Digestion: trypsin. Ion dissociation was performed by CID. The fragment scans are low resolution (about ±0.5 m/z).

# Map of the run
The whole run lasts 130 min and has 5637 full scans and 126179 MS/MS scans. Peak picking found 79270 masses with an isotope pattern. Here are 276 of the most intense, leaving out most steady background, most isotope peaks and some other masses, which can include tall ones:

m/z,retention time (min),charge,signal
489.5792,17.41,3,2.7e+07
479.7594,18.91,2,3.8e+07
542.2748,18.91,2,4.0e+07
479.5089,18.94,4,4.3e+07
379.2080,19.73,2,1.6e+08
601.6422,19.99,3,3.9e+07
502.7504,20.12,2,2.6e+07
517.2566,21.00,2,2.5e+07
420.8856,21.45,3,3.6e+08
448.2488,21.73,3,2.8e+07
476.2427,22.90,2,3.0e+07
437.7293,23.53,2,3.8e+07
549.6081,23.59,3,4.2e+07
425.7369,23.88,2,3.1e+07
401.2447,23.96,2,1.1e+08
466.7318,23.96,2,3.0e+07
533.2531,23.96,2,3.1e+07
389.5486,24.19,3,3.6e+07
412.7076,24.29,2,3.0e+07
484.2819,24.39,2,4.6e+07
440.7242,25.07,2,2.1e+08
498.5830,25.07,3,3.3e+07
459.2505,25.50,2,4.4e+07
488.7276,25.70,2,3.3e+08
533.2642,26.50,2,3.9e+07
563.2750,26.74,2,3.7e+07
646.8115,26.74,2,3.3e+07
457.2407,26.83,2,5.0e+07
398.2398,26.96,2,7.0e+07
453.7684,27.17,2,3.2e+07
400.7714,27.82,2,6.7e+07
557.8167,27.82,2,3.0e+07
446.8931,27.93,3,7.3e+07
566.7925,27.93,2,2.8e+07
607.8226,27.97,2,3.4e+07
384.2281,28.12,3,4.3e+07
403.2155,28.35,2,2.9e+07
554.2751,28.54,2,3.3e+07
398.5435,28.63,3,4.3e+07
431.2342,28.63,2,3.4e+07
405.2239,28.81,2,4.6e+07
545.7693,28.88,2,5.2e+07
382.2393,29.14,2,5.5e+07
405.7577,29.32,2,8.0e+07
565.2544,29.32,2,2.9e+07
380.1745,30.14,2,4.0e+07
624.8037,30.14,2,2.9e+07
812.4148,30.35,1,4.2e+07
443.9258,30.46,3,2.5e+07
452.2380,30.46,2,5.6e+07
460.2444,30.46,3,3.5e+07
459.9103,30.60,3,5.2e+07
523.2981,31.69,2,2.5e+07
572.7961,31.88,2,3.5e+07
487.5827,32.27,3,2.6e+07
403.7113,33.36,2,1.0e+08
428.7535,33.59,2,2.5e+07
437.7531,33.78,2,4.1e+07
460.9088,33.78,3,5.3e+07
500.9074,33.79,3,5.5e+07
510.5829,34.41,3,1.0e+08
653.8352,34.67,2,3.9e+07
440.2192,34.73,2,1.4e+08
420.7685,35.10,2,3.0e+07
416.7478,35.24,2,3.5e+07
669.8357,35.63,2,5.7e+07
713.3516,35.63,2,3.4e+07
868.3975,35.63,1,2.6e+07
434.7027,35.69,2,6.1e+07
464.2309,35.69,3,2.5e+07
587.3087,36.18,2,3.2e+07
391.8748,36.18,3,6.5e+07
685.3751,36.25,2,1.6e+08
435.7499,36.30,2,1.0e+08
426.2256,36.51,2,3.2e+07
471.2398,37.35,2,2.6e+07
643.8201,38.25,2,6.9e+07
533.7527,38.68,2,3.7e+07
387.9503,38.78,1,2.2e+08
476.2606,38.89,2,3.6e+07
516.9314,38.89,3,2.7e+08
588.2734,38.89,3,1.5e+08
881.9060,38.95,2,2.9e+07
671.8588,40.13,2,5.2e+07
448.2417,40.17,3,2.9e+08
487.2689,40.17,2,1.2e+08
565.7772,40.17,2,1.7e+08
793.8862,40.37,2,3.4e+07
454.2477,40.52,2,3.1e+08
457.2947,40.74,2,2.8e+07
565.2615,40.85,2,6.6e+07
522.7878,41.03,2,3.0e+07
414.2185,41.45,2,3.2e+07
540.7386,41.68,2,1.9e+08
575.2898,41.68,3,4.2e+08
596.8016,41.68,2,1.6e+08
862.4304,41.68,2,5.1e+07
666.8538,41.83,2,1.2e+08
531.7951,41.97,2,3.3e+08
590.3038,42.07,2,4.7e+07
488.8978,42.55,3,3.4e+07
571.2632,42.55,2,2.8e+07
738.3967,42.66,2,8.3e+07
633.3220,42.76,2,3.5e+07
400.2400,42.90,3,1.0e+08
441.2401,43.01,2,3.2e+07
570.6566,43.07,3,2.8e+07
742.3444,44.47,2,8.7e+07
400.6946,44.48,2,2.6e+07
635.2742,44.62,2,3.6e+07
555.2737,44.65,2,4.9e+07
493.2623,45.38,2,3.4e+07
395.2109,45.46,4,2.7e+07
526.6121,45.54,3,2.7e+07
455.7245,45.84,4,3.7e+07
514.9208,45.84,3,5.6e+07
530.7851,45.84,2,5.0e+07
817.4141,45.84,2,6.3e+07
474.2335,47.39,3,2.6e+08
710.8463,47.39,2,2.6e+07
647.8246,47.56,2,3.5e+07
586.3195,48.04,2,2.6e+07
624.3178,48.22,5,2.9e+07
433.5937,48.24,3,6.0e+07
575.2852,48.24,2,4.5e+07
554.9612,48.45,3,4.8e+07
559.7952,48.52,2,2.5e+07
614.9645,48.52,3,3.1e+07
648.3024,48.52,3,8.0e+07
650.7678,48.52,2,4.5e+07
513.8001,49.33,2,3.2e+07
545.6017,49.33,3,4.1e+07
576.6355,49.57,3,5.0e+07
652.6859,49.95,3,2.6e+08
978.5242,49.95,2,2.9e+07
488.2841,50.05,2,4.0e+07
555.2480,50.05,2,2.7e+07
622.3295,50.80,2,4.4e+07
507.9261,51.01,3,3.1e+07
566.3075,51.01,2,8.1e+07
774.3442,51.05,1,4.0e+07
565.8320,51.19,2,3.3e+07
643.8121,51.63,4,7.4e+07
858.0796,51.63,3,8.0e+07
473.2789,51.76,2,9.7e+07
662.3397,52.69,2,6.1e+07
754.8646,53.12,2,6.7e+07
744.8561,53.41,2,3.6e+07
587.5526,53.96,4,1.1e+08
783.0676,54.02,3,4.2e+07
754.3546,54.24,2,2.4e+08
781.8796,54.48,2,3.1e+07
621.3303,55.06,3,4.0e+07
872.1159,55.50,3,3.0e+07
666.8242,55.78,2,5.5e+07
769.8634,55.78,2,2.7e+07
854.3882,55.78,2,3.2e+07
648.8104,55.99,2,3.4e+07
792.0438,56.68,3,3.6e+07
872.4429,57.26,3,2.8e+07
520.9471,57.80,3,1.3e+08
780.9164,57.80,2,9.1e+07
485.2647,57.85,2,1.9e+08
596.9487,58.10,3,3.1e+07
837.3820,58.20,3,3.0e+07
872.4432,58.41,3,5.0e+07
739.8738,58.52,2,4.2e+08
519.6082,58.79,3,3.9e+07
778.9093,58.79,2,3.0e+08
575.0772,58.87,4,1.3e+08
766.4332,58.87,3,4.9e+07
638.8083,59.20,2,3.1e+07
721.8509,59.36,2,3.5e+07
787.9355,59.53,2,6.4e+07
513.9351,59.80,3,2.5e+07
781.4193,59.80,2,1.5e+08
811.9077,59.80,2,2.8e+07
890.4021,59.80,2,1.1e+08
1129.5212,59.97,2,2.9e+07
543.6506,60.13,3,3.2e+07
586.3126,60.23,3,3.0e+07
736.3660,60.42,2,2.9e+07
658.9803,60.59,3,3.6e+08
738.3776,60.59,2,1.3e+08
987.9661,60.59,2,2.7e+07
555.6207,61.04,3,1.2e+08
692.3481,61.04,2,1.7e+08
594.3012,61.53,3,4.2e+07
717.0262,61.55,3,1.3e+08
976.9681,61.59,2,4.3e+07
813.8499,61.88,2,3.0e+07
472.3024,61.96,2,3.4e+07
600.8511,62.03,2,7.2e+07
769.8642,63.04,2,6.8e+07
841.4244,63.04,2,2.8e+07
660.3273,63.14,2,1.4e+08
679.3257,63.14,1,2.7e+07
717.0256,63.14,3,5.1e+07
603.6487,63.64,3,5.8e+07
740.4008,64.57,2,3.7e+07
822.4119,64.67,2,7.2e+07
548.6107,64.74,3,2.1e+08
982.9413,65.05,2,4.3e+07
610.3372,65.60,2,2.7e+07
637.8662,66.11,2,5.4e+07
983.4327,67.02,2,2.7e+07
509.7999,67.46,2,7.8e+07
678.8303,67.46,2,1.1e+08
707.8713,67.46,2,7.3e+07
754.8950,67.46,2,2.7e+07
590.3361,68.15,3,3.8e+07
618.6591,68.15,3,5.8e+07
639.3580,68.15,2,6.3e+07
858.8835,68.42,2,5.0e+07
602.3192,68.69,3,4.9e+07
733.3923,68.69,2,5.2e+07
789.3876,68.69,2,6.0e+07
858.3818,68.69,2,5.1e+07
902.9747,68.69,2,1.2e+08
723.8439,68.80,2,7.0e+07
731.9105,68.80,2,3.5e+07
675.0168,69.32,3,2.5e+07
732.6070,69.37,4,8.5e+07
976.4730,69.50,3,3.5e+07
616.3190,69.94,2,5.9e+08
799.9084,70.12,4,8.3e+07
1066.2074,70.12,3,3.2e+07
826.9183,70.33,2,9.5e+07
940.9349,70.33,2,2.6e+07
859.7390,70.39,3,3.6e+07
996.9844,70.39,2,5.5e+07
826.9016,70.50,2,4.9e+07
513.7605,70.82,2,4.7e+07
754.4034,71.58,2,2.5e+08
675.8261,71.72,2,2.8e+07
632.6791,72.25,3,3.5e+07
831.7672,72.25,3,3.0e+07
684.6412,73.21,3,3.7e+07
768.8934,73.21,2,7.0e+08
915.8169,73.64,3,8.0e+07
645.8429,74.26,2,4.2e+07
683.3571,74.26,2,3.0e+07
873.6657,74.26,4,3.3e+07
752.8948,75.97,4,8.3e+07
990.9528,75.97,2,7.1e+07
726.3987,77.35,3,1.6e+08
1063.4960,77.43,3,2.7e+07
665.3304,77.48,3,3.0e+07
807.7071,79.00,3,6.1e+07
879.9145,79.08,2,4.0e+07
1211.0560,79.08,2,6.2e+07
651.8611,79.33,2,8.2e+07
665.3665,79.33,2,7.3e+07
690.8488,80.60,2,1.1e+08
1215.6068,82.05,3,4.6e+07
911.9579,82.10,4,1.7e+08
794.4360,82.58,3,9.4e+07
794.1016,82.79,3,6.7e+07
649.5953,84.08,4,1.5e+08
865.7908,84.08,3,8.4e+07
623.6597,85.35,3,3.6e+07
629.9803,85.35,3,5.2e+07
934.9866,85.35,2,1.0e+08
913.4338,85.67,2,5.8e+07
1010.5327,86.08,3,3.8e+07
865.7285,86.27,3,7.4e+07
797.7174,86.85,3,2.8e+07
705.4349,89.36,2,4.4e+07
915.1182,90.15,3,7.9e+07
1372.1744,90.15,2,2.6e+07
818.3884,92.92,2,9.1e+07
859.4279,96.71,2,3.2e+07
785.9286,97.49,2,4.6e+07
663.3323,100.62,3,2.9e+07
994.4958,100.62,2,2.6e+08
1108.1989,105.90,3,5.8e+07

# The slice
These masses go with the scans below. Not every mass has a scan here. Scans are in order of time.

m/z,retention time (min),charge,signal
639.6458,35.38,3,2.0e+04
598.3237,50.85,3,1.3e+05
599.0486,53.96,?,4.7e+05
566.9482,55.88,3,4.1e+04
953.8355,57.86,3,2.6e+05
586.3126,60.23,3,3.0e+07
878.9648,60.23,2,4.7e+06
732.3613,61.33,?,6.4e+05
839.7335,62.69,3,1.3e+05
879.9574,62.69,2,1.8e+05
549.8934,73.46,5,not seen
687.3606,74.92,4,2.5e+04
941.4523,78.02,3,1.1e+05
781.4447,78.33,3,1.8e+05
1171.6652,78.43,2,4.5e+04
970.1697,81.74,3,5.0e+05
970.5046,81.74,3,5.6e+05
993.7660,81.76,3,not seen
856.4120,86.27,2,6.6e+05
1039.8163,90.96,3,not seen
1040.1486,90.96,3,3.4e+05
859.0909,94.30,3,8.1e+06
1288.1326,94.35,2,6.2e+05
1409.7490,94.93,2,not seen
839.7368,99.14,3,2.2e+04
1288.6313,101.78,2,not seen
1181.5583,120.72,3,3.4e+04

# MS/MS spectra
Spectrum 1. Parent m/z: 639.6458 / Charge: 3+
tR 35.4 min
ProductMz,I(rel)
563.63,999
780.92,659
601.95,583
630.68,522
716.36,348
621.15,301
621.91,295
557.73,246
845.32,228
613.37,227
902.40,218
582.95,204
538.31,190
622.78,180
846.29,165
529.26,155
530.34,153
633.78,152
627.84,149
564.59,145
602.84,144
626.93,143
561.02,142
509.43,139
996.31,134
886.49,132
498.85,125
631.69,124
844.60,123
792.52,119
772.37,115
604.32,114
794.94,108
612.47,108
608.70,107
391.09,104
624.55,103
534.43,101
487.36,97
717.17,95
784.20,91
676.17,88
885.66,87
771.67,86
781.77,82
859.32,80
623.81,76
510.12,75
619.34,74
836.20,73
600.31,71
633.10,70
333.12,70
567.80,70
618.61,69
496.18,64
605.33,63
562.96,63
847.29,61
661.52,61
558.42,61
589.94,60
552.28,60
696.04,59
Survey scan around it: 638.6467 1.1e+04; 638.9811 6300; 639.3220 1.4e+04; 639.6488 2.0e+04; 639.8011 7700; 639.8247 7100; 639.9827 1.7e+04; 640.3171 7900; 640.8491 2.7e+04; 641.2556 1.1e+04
Top hit: LDKENAIDRAEQ(+0.98)AEADK
Probability: 0.60
Could also be: LDKEN(+0.98)AIDRAEQAEADK, 0.20
What each peak is for the leading candidate: y3 (333.12), b10^2+ or y15^3+ (563.63), b5 (600.31), y16^3+ (601.95), b11-H2O^2+ (619.34), prec-H2O^3+ (633.78), y13^2+ (716.36), y14^2+ (780.92), y15^2+ or y8-NH3 (845.32), y16^2+ (902.40)

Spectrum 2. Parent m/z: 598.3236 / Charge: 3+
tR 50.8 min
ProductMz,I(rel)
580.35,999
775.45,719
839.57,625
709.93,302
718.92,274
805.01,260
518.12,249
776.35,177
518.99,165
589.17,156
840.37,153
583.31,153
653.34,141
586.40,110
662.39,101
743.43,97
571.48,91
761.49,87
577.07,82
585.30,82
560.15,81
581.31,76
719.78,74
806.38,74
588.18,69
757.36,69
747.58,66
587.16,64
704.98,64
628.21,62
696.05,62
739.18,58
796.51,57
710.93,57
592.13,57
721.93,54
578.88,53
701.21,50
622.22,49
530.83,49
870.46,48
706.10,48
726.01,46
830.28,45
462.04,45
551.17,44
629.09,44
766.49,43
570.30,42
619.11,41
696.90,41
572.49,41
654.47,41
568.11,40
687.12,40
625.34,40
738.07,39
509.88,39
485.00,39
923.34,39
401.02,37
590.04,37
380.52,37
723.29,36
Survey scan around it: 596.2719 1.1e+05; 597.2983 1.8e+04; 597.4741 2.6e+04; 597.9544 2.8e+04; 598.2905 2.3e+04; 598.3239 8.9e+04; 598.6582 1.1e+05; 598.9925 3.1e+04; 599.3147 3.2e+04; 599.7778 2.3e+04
Top hit: ALSDHHVYLEGTLLKP
Probability: 0.99
Could also be: none
What each peak is: b15^3+ (560.15), y5 (571.48), y5 isotope (572.49), b10^2+ (583.31), b12-H2O^2+ (653.34), b12^2+ (662.39), b13-H2O^2+ (709.93), b13^2+ (718.92), y7 (757.36), y13^2+ (761.49), b14^2+ (775.45), y14^2+ (805.01), b15^2+ (839.57), y8 (870.46), b8 (923.34)

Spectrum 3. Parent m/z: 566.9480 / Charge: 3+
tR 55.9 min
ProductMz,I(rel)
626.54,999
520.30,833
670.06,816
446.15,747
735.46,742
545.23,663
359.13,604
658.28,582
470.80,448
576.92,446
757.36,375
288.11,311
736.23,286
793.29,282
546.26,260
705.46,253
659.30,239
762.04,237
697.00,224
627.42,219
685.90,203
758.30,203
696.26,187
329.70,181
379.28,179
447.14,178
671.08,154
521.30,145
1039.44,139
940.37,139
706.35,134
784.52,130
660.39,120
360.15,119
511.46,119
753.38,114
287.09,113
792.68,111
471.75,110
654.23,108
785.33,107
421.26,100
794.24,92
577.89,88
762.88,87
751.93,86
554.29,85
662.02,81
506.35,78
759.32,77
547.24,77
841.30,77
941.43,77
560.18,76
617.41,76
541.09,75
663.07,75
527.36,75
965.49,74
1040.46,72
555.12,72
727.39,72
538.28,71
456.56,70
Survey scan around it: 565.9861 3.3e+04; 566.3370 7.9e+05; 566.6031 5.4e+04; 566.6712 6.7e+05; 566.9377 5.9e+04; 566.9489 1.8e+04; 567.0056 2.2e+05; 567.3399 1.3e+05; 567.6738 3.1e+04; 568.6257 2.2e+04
Top hit: MRDAADPSPPNKMLR
Probability: 0.90
Could also be: none
What each peak is: y2 or b2 (288.11), b7^2+ (379.28), b5 (545.23), b5 isotope (546.26), b11^2+ (576.92), b7 (757.36), y14^2+ (784.52), y9 (1039.44), y9 isotope (1040.46)

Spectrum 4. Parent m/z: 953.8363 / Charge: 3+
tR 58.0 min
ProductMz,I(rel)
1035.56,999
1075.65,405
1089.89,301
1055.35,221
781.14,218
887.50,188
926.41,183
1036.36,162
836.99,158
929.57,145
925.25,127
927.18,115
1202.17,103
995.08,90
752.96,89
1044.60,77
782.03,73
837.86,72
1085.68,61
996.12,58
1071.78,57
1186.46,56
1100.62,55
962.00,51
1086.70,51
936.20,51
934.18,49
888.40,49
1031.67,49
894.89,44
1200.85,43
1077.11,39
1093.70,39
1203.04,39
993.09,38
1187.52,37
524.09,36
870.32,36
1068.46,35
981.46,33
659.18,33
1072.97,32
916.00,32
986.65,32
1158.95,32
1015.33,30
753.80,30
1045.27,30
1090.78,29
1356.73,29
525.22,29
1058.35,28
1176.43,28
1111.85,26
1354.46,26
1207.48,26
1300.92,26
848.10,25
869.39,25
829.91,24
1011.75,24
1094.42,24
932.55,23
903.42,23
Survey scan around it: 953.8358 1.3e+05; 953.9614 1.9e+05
Top hit: LSAAISEVVSQTPAPSTHAAAPLPGTEQK isolated at M+1
Probability: 0.90
Could also be: none
What each peak is: y15^2+ (752.96), y17^2+ (836.99), y8 (869.39), y18^2+ (887.50), a10 (929.57), y20^2+ (995.08), b11 (1085.68), b11 isotope (1086.70), b23^2+ (1100.62), y24^2+ (1202.17), b28^2+ (1356.73)

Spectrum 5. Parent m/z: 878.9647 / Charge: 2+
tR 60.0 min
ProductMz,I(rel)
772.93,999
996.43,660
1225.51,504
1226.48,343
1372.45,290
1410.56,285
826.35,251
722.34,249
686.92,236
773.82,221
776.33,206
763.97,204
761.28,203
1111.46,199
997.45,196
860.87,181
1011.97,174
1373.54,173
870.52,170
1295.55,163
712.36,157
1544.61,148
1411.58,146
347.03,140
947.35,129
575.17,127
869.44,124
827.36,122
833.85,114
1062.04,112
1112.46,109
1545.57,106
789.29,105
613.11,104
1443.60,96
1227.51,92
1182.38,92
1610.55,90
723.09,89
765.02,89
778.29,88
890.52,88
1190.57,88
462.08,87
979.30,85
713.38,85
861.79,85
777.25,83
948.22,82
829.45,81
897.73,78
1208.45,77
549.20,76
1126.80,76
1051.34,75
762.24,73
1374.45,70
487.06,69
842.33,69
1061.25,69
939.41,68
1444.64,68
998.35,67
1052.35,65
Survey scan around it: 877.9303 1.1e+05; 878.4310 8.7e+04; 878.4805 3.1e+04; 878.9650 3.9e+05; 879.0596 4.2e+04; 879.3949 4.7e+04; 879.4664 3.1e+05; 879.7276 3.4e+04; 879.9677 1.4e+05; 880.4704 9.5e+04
Top hit: VITAFNDGLNHLDSLK
Probability: 0.99
Could also be: none
What each peak is: y3 (347.03), y4 (462.08), y5 (575.17), y11^2+ (613.11), y12^2+ (686.92), y6 (712.36), y6 isotope (713.38), y13^2+ (722.34), b7 (761.28), b7 isotope (762.24), y14^2+ (772.93), y7 (826.35), y7 isotope (827.36), y15^2+ (829.45), y8 (939.41), y9 (996.43), y9 isotope (997.45), y10 (1111.46), y10 isotope (1112.46), b11 (1182.38), y11-NH3 (1208.45), y11 (1225.51), y11 isotope (1226.48), b12 (1295.55), y12 (1372.45), y12 isotope (1373.54), b13 (1410.56), b13 isotope (1411.58), y13 (1443.60), y13 isotope (1444.64), y14 (1544.61), y14 isotope (1545.57)

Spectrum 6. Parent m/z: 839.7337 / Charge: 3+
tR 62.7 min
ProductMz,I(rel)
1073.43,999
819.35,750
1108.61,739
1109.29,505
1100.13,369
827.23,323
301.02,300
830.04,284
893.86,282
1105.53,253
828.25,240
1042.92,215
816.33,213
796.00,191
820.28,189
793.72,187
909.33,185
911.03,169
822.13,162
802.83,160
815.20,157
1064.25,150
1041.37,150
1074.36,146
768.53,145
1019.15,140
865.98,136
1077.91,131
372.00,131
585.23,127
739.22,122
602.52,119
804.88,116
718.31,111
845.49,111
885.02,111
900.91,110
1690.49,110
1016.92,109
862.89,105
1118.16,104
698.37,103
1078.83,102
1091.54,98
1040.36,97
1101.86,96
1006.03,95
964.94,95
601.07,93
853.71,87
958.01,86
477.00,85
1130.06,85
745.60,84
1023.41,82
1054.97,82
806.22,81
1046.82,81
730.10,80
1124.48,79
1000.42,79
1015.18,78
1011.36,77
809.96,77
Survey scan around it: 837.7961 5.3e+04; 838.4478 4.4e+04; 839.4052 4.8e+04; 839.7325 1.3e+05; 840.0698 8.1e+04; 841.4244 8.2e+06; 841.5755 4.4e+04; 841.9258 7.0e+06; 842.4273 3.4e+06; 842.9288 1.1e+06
Top hit: EEMSQLTGQNSGDVNVEINVAPGK isolated at M+1
Probability: 0.35
Could also be: EEMSQLTGQNSGDVN(+0.98)VEINVAPGK, 0.20; EEMSQLTGQN(+0.98)SGDVNVEINVAPGK, 0.15; EEMSQLTGQ(+0.98)NSGDVNVEINVAPGK, 0.10
What each peak is for the leading candidate: y3 (301.02), y4 or b3-H2O (372.00), b4 (477.00), y6 (585.23), y7 (698.37), b6 (718.31), b14^2+ (739.22), b15^2+ (796.00), b7 (819.35), b7 isotope (820.28), y8 (827.23), b16^2+ (845.49), b17-H2O^2+ (900.91), y20-H2O^2+ (1011.36), b19^2+ or y10-NH3 (1023.41), y10 (1040.36), y21-H2O^2+ (1054.97), y21^2+ or b20-H2O^2+ (1064.25), b20^2+ (1073.43), b21^2+ (1108.61), b10 (1118.16), y22^2+ (1130.06)

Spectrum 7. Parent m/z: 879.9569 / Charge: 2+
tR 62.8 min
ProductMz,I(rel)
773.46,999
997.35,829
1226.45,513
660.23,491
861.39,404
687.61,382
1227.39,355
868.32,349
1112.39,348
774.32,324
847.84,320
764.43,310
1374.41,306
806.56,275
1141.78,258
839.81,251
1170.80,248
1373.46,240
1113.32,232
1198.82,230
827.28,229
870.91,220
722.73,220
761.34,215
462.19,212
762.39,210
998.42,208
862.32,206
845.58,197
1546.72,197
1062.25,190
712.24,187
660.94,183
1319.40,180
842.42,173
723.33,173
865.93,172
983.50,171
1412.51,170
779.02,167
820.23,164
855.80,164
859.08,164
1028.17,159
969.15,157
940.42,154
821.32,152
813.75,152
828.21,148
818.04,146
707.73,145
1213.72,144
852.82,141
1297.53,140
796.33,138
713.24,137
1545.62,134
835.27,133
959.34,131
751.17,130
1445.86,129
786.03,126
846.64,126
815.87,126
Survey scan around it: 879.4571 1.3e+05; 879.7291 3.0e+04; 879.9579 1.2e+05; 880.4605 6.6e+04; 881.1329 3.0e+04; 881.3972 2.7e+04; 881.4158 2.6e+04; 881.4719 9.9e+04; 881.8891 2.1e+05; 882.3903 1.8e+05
Top hit: VITAFNDGLN(+0.98)HLDSLK isolated at M+1
Probability: 0.85
Could also be: none
What each peak is: y4 (462.19), y12^2+ (687.61), y6 (712.24), y13^2+ (722.73), b7 (761.34), y14-H2O^2+ (764.43), y14^2+ (773.46), y7 (827.28), y7 isotope (828.21), y8 (940.42), y9 (997.35), y9 isotope (998.42), y10 (1112.39), y10 isotope (1113.32), y11 (1226.45), y11 isotope (1227.39), y12 (1373.46), y14 (1545.62)

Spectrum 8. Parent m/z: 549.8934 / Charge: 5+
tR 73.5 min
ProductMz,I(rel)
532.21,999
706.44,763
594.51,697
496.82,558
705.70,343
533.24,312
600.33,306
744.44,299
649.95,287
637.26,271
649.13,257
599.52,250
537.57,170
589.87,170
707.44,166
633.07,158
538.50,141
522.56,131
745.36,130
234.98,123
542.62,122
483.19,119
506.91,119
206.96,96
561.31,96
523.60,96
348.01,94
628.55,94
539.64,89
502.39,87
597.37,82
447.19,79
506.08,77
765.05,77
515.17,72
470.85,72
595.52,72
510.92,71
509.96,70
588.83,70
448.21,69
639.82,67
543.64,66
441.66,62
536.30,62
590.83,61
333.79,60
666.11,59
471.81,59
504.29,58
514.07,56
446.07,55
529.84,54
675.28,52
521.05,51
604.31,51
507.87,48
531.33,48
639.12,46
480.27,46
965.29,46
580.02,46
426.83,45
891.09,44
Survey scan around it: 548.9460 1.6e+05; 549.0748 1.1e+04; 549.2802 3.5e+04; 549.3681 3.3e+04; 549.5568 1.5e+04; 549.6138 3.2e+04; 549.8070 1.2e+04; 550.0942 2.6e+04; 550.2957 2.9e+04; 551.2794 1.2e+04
Top hit: SLFSSAENEPPVPLVGNWRPPQPVK
Probability: 0.99
Could also be: none
What each peak is: b3 (348.01), y13^3+ (496.82), y9^2+ (561.31), y10^2+ (589.87), y16^3+ (594.51), y13^2+ (744.44), y16^2+ (891.09), b9 (965.29)

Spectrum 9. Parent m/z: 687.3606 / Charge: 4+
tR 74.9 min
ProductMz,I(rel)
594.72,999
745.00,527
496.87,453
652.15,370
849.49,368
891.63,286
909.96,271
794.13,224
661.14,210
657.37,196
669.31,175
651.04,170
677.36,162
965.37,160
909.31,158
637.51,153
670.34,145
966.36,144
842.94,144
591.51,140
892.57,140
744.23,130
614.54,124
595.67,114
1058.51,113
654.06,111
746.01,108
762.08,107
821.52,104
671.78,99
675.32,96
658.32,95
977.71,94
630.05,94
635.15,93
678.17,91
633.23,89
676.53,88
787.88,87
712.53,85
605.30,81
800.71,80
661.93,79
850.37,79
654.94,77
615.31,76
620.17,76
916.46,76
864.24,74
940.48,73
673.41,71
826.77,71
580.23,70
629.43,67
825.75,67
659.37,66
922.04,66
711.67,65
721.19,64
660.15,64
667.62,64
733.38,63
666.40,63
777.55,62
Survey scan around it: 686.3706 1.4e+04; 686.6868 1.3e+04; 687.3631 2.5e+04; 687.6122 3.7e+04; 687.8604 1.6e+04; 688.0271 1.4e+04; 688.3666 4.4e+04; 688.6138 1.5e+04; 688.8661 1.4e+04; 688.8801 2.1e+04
Top hit: SLFSSAENEPPVPLVGNWRPPQ(+0.98)PVK
Probability: 0.45
Could also be: SLFSSAENEPPVPLVGN(+0.98)WRPPQPVK, 0.20
What each peak is for the leading candidate: y13^3+ (496.87), y16^3+ (594.72), b12^2+ (630.05), y6 (666.40), y13^2+ (745.00), y15^2+ (842.94), y23^3+ (849.49), y16^2+ (891.63), b9 (965.37)

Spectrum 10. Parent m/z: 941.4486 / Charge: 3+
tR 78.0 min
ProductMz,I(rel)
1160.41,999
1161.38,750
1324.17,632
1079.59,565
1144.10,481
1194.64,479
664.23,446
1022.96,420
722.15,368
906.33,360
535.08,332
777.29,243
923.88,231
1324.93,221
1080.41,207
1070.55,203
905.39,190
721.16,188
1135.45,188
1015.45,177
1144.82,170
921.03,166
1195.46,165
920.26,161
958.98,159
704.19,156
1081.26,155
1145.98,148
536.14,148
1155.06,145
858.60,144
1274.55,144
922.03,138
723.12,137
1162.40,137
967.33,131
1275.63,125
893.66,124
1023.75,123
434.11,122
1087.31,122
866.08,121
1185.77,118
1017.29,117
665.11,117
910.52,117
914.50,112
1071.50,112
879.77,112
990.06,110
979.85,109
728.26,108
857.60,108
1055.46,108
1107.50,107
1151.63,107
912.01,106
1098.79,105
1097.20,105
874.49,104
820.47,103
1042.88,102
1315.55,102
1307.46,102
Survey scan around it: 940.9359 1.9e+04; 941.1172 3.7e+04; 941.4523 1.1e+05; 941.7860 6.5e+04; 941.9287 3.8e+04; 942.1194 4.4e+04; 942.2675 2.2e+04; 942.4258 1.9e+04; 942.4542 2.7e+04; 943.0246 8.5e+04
Top hit: SSILLDVKPWDDETDMAQLETC(+57.02)VR isolated at M+1
Probability: 0.60
Could also be: SSILLDVKPWDDETDMAQLETC(+57.02)VR(+0.98), 0.25
What each peak is for the leading candidate: y3 (434.11), y4 (535.08), y4 isotope (536.14), y5 (664.23), y5 isotope (665.11), b7 (728.26), y6 (777.29), y7 (905.39), b17^2+ (958.98), b18^2+ (1022.96), b19-H2O^2+ (1070.55), b19^2+ (1079.59), y18^2+ (1097.20), y9 (1107.50), b20^2+ (1144.10), b21^2+ (1194.64), b22^2+ (1274.55), y22^2+ or b23^2+ (1324.17)

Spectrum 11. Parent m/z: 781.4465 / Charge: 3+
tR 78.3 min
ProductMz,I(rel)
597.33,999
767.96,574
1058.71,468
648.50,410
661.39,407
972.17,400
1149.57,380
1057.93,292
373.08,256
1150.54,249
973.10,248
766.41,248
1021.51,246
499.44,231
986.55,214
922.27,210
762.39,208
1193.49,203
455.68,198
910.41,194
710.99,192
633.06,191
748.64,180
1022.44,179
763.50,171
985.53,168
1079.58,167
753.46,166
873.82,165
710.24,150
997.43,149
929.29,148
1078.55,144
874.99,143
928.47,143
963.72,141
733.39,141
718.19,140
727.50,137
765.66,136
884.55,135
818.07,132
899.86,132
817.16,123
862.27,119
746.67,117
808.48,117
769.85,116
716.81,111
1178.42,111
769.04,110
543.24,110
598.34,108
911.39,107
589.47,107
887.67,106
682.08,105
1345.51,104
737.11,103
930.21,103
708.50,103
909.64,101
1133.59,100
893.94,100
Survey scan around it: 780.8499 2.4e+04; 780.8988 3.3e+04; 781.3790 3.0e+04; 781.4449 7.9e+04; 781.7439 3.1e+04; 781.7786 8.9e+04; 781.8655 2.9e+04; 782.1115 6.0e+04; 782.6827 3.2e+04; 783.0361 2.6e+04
Top hit: NLPISALVNVGAPVSPAQAGLPTR
Probability: 0.99
Could also be: none
What each peak is: y3 (373.08), y9^2+ (455.68), y5 (543.24), y12^2+ (597.33), y13^2+ (633.06), y14^2+ (661.39), y15^2+ (710.99), b15^2+ (716.81), y16^2+ (767.96), b8 or y17-H2O^2+ (808.48), y18^2+ (873.82), y19^2+ (909.64), y9 (910.41), y9 isotope (911.39), b21^2+ (985.53), y10 (997.43), b10 (1021.51), b10 isotope (1022.44), y22^2+ (1057.93), b11 (1078.55), b12 (1149.57), b12 isotope (1150.54), y12 (1193.49)

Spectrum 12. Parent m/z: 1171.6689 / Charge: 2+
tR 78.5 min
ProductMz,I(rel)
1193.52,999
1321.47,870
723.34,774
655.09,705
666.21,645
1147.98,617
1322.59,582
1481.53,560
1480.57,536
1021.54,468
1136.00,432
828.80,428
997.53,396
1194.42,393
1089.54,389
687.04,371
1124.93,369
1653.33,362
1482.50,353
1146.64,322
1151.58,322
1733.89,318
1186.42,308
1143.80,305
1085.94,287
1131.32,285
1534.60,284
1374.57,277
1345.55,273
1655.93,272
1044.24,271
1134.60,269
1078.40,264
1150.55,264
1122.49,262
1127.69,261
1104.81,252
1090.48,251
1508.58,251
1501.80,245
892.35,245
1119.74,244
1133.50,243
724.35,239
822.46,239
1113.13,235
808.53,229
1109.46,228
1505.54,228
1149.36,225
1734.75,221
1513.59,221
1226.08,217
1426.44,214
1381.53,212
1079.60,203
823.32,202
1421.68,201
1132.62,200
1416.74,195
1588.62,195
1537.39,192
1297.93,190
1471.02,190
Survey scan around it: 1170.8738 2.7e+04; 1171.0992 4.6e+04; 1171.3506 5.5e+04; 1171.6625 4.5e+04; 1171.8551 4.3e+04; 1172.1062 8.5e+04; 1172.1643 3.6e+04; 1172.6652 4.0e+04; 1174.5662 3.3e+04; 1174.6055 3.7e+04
Same neutral mass as scan 11, in a different charge state and at about the same time. The peaks in common include scan 11's b10, b11, y10 and y12.
Top hit: NLPISALVNVGAPVSPAQAGLPTR
Probability: 0.60
Could also be: none
What each peak is: b8 (808.53), y9-H2O (892.35), y10 (997.53), b10 (1021.54), b11 (1078.40), b12-NH3 (1132.62), y12 (1193.52), y12 isotope (1194.42), y14 (1321.47), y14 isotope (1322.59), b14 (1345.55), a16 (1501.80), y16 (1534.60)

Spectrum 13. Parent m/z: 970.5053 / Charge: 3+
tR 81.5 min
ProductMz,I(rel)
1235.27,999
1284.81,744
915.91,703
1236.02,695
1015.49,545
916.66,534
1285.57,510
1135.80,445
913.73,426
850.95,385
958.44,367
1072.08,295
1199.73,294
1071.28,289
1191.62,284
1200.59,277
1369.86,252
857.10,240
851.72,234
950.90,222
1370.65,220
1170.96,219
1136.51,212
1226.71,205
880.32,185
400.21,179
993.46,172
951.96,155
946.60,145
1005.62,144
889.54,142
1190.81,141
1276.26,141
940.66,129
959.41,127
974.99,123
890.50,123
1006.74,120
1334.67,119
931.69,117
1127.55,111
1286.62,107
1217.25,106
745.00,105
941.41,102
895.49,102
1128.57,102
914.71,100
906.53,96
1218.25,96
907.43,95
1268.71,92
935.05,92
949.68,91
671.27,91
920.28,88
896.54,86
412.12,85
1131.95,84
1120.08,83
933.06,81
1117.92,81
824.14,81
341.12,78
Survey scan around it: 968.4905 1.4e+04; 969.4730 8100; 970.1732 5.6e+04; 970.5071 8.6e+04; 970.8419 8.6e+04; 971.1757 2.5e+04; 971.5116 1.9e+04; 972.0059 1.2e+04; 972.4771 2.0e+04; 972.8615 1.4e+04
Top hit: AVAVVAQQLLSQGEHYWEVEVGDKPR isolated at M+1
Probability: 0.90
Could also be: none
What each peak is: b4 (341.12), y3 (400.21), y6 (671.27), y14^2+ (850.95), y22^3+ (857.10), y24^3+ (913.73), y25^3+ (946.60), y16^2+ (958.44), b10 (993.46), b18^2+ (1005.62), y17^2+ (1015.49), y19^2+ (1135.80), y20-H2O^2+ or b12-H2O (1190.81), y20^2+ (1199.73), y21^2+ (1235.27), y22^2+ (1284.81), y23^2+ (1334.67), y24^2+ (1369.86)

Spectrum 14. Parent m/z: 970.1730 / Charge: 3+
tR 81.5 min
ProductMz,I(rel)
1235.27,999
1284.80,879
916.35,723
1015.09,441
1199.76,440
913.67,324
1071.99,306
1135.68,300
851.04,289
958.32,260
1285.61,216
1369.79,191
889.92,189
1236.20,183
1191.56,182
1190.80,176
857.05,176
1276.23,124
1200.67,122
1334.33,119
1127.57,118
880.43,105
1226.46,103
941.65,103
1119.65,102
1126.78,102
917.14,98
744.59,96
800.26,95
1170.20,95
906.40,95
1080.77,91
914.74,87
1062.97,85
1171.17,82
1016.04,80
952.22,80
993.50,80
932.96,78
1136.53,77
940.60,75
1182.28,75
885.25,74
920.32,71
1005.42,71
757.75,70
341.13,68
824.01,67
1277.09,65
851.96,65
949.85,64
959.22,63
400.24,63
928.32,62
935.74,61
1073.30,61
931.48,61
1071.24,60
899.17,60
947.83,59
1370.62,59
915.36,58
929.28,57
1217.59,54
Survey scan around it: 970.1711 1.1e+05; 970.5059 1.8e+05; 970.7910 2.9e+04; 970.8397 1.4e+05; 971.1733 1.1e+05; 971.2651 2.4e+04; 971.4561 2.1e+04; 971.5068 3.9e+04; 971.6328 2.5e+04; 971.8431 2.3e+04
Top hit: AVAVVAQQLLSQGEHYWEVEVGDKPR
Probability: 0.99
Could also be: none
What each peak is: b4 (341.13), y3 (400.24), y7 or y20^3+ (800.26), y21^3+ (824.01), y14^2+ (851.04), y22^3+ (857.05), b9 (880.43), y23^3+ (889.92), y24^3+ (913.67), y16^2+ (958.32), b10 (993.50), b18^2+ (1005.42), y17^2+ (1015.09), y18^2+ (1071.99), b11 (1080.77), b20^2+ (1119.65), y19-H2O^2+ (1126.78), y19^2+ (1135.68), y20-H2O^2+ or b12-H2O (1190.80), y20^2+ (1199.76), y21^2+ (1235.27), y22^2+ (1284.80), y23^2+ (1334.33), y24^2+ (1369.79)

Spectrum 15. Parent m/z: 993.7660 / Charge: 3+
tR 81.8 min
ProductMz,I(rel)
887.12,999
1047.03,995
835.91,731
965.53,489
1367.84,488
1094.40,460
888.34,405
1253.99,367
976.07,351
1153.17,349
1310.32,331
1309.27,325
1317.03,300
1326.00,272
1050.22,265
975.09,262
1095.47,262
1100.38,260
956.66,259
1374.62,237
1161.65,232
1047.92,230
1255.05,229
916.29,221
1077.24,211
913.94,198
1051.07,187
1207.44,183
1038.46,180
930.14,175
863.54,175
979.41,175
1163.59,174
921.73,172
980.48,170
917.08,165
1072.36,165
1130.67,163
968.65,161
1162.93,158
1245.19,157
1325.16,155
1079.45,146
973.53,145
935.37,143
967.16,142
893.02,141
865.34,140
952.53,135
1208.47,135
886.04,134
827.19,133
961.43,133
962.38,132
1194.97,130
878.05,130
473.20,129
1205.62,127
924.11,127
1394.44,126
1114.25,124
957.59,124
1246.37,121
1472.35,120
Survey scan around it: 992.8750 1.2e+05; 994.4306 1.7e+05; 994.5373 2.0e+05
Top hit: TLDPDDMVYCGVYDNALDNDNYNLAR
Probability: 0.90
Could also be: none
What each peak is: y4 (473.20), y14^2+ (835.91), y7 (865.34), b8 (887.12), y16^2+ (913.94), y17^2+ (965.53), y8 (979.41), y18^2+ (1047.03), b9 (1050.22), b9 isotope (1051.07), y9-NH3 (1077.24), y9 (1094.40), y9 isotope (1095.47), b10 (1153.17), y20^2+ (1161.65), y10 (1207.44), y10 isotope (1208.47), b22^2+ (1253.99), b12 (1309.27), b24^2+ (1367.84), b13 (1472.35)

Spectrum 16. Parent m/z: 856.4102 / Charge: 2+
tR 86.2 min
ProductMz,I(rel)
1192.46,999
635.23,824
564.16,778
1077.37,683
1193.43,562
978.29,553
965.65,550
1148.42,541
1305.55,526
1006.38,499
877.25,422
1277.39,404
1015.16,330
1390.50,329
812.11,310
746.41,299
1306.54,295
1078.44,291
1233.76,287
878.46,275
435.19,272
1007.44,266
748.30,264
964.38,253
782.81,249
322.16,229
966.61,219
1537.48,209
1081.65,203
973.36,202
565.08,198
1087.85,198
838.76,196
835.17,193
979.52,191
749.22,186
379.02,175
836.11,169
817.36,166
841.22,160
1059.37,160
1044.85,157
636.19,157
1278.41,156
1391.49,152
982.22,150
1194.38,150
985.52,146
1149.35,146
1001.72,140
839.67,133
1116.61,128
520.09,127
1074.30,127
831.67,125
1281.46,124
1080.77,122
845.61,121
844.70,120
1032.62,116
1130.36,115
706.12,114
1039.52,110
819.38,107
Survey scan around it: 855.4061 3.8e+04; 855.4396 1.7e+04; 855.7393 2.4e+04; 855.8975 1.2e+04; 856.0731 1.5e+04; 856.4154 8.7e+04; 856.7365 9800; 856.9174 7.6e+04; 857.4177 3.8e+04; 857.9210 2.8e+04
Top hit: ADGYIDAEELAEIFR
Probability: 0.99
Could also be: none
What each peak is: y2 (322.16), a4 (379.02), y3 (435.19), b5 (520.09), y4 (564.16), y4 isotope (565.08), y5 (635.23), y5 isotope (636.19), b7 (706.12), y6 (748.30), b8 (835.17), y7 (877.25), b9 (964.38), y8 (1006.38), y8 isotope (1007.44), b10-H2O (1059.37), y9 or b10 (1077.37), b11-H2O (1130.36), b11 (1148.42), b11 isotope (1149.35), y10 (1192.46), y10 isotope (1193.43), b12 (1277.39), b12 isotope (1278.41), y11 (1305.55), y11 isotope (1306.54), b13 (1390.50), b13 isotope (1391.49), b14 (1537.48)

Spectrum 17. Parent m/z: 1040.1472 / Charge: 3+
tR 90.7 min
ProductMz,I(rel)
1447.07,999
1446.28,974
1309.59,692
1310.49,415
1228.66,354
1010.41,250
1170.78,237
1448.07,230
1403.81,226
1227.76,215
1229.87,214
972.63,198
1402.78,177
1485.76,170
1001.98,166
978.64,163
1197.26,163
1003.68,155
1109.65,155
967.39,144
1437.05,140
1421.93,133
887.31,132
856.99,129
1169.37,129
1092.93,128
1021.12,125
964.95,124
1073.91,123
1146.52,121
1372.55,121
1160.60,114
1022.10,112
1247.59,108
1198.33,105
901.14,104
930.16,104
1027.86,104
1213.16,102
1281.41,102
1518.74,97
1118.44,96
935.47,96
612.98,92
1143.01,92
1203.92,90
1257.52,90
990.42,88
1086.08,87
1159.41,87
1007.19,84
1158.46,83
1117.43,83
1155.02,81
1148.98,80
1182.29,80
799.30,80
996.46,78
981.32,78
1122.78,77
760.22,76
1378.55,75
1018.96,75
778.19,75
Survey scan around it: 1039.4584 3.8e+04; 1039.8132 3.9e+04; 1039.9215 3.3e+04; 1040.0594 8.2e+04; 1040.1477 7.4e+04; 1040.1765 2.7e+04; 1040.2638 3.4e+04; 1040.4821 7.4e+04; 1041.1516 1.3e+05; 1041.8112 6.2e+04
Top hit: LISWYDNEYGYSNRVVDLMAYMASKE isolated at M+1
Probability: 0.70
Could also be: LISWYDN(+0.98)EYGYSNRVVDLMAYMASKE, 0.15
What each peak is for the leading candidate: b6-H2O (760.22), b6 (778.19), y7 (799.30), y17^2+ (967.39), y10 (1158.46), y20^2+ (1170.78), y11 (1257.52), y22^2+ (1309.59), b23^2+ (1378.55), y23^2+ (1402.78), b24^2+ (1421.93), y24^2+ (1446.28), b25^2+ (1485.76)

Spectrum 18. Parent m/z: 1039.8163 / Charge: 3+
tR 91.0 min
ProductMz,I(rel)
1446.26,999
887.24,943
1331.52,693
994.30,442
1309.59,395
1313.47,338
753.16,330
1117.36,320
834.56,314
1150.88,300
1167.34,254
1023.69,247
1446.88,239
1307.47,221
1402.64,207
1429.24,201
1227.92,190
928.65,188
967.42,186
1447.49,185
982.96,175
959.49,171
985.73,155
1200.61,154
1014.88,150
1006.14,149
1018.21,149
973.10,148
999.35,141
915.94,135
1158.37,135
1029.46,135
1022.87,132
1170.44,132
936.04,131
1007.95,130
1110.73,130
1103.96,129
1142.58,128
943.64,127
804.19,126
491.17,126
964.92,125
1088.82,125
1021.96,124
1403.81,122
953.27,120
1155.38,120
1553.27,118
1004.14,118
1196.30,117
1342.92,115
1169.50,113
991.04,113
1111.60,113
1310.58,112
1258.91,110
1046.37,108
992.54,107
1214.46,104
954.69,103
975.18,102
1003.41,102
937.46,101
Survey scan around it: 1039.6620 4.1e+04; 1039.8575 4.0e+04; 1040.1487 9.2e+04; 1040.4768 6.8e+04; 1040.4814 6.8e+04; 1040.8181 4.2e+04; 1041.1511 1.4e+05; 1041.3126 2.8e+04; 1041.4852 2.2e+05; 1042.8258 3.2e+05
Top hit: LISWYDNEYGYSNRVVDLMAYMASKE
Probability: 0.90
Could also be: none
What each peak is: y17^2+ (967.42), b25^3+ (991.04), b8-H2O (1003.41), y10 (1158.37), y20^2+ (1170.44), y21^2+ (1227.92), y22^2+ (1309.59), b22^2+ (1342.92), y23^2+ (1402.64), y24^2+ (1446.26)

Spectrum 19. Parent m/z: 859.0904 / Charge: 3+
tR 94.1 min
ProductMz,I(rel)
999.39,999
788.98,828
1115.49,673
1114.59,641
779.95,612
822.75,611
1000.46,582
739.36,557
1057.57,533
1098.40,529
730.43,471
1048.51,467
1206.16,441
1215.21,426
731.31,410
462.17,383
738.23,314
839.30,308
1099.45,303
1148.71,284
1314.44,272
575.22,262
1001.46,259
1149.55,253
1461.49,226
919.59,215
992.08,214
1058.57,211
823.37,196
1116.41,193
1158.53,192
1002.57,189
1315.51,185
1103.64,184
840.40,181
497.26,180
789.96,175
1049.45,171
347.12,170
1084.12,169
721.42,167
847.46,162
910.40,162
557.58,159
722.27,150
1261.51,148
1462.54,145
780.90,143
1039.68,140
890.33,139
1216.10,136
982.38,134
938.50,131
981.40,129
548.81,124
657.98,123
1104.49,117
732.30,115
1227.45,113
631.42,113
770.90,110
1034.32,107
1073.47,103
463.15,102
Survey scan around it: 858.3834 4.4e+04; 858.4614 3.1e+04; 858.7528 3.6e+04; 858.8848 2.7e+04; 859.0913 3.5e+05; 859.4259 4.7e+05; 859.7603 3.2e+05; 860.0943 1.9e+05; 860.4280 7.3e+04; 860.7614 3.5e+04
Top hit: KVNAEGTVDTVFSEVC(+57.02)TYLDSLK
Probability: 0.99
Could also be: none
What each peak is: y3 (347.12), y4 (462.17), y4 isotope (463.15), b11-H2O^2+ (548.81), b11^2+ (557.58), y5 (575.22), b12^2+ (631.42), y11^2+ (657.98), y6 (738.23), b14^2+ (739.36), b15-H2O^2+ (779.95), b15^2+ (788.98), y7 (839.30), y7 isotope (840.40), b17-H2O^2+ (910.40), b17^2+ (919.59), y16^2+ (938.50), y8-H2O (981.40), y8 (999.39), y8 isotope (1000.46), b19-H2O^2+ (1048.51), b19^2+ (1057.57), y9 (1098.40), y9 isotope (1099.45), b20^2+ (1115.49), b21^2+ (1158.53), b22-H2O^2+ (1206.16), b22^2+ (1215.21), y10 (1227.45), b12 (1261.51), y11 (1314.44), y11 isotope (1315.51), y12 (1461.49), y12 isotope (1462.54)

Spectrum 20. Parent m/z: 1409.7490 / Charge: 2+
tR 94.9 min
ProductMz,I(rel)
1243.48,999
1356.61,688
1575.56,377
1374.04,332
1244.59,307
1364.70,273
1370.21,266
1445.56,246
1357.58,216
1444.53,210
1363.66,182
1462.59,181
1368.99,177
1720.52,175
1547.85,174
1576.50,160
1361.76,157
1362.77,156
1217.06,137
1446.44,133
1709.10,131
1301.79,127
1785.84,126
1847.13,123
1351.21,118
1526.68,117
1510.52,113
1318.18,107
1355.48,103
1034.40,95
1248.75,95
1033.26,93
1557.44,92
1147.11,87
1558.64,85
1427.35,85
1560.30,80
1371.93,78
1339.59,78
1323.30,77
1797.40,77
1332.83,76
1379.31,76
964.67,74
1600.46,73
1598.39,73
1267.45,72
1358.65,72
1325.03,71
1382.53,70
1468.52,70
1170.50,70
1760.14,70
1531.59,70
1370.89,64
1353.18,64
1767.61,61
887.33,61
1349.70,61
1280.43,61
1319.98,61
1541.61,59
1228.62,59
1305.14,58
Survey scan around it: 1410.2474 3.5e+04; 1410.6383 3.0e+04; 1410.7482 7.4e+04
Top hit: NPTLFIFAENDTVIPLEQVSTLTQK
Probability: 0.90
Could also be: none
What each peak is: y11 (1243.48), y11 isotope (1244.59), y12-NH3 (1339.59), y12 (1356.61), y12 isotope (1357.58), b12 (1363.66), b13-H2O (1444.53), b13-NH3 (1445.56), b13-NH3 isotope (1446.44), b13 (1462.59), b14 (1575.56), b14 isotope (1576.50), y16 or b16 (1785.84)

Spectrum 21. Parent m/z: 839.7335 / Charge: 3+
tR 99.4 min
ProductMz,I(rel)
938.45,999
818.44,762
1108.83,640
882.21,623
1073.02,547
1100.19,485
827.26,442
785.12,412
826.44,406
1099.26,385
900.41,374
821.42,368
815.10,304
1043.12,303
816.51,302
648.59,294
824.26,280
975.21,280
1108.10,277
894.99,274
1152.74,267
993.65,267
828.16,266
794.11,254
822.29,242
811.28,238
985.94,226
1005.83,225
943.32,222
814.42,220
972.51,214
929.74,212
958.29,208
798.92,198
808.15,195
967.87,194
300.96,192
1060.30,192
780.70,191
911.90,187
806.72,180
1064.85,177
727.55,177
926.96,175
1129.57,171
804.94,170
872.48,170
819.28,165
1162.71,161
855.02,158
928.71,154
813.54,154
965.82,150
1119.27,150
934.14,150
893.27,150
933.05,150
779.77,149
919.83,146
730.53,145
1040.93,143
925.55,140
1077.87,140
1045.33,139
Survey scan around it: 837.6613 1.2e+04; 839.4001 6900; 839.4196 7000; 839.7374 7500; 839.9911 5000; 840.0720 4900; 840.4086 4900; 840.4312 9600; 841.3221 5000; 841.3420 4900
Top hit: EEMSQLTGQN(+0.98)SGDVNVEINVAPGK
Probability: 0.20
Could also be: EEMSQLTGQNSGDVNVEINVAPGK isolated at M+1, 0.15; EEMSQLTGQ(+0.98)NSGDVNVEINVAPGK, 0.10; EEMSQLTGQNSGDVN(+0.98)VEINVAPGK, 0.05
What each peak is for the leading candidate: b14-H2O^2+ (730.53), y16^2+ (821.42), y8 (827.26), y8 isotope (828.16), y18^2+ (900.41), y21^2+ or b20-H2O^2+ (1064.85), b21-H2O^2+ (1100.19), b21^2+ (1108.83), b10 (1119.27)

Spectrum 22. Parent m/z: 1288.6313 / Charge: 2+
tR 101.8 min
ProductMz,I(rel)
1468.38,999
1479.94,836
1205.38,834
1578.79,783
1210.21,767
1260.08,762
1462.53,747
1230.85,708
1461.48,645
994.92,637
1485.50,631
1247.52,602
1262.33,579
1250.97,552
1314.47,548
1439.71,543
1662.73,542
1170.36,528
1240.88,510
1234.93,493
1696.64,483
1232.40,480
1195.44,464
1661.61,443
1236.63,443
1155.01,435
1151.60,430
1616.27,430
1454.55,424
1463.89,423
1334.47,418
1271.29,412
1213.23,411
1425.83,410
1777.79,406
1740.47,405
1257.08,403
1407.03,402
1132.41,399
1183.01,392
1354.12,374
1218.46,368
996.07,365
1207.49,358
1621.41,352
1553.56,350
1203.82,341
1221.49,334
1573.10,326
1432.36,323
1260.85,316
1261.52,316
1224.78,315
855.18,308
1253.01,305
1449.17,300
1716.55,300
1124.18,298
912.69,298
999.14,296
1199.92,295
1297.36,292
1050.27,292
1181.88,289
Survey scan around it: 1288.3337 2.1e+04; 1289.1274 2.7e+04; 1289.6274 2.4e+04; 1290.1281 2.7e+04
Top hit: KVNAEGTVDTVFSEVC(+57.02)TYLDSLK isolated at M+1
Probability: 0.30
Could also be: none
What each peak is: y8 (999.14), b12 (1261.52), y11-NH3 (1297.36), y11 (1314.47), y12 (1461.48), y14 (1661.61), y14 isotope (1662.73)

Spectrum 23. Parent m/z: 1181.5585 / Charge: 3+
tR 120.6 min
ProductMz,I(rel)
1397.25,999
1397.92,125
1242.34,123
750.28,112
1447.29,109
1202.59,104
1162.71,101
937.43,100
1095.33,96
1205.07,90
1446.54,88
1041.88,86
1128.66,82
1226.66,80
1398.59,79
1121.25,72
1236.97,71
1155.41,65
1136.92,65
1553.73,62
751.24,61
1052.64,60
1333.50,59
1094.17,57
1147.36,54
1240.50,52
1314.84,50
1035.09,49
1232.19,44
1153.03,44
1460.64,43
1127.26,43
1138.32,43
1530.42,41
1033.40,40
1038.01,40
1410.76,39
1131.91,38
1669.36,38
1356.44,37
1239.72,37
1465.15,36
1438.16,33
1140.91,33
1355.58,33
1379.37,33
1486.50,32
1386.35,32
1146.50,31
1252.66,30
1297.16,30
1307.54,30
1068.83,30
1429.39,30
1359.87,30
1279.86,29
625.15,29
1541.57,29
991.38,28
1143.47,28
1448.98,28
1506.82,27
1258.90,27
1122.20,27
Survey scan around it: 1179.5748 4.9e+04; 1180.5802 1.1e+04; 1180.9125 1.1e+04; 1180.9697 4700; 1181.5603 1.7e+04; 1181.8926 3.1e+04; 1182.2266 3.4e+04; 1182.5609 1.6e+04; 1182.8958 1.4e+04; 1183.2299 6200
Top hit: N(+0.98)GYTTIVPDFFVGQEPWDPAGDWSTFPAWLK
Probability: 0.50
Could also be: none
What each peak is: b7 (750.28), b7 isotope (751.24), y16^2+ (937.43), y11 (1307.54), b12 (1355.58), y24^2+ (1397.25), y25^2+ (1446.54), b26^2+ (1465.15), y27^2+ (1553.73)

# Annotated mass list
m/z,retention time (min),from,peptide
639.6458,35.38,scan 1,LDKENAIDRAEQ(+0.98)AEADK (uncertain)
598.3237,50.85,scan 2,ALSDHHVYLEGTLLKP
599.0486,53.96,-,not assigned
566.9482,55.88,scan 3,MRDAADPSPPNKMLR
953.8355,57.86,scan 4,LSAAISEVVSQTPAPSTHAAAPLPGTEQK isolated at M+1
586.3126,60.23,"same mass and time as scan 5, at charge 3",VITAFNDGLNHLDSLK
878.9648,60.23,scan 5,VITAFNDGLNHLDSLK
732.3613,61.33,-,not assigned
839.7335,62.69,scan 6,EEMSQLTGQNSGDVNVEINVAPGK isolated at M+1 (only a guess)
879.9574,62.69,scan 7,VITAFNDGLN(+0.98)HLDSLK isolated at M+1
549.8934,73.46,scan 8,SLFSSAENEPPVPLVGNWRPPQPVK
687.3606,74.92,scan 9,SLFSSAENEPPVPLVGNWRPPQ(+0.98)PVK (only a guess)
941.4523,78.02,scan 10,SSILLDVKPWDDETDMAQLETC(+57.02)VR isolated at M+1 (uncertain)
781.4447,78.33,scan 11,NLPISALVNVGAPVSPAQAGLPTR
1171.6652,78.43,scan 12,NLPISALVNVGAPVSPAQAGLPTR (uncertain)
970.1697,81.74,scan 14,AVAVVAQQLLSQGEHYWEVEVGDKPR
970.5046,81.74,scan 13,AVAVVAQQLLSQGEHYWEVEVGDKPR isolated at M+1
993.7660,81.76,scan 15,TLDPDDMVYCGVYDNALDNDNYNLAR
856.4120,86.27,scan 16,ADGYIDAEELAEIFR
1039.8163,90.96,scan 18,LISWYDNEYGYSNRVVDLMAYMASKE
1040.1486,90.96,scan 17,LISWYDNEYGYSNRVVDLMAYMASKE isolated at M+1 (uncertain)
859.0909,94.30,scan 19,KVNAEGTVDTVFSEVC(+57.02)TYLDSLK
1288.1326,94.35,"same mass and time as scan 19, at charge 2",KVNAEGTVDTVFSEVC(+57.02)TYLDSLK
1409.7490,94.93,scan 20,NPTLFIFAENDTVIPLEQVSTLTQK
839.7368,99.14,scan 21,EEMSQLTGQN(+0.98)SGDVNVEINVAPGK (only a guess)
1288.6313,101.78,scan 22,KVNAEGTVDTVFSEVC(+57.02)TYLDSLK isolated at M+1 (only a guess)
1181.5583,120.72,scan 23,N(+0.98)GYTTIVPDFFVGQEPWDPAGDWSTFPAWLK (uncertain)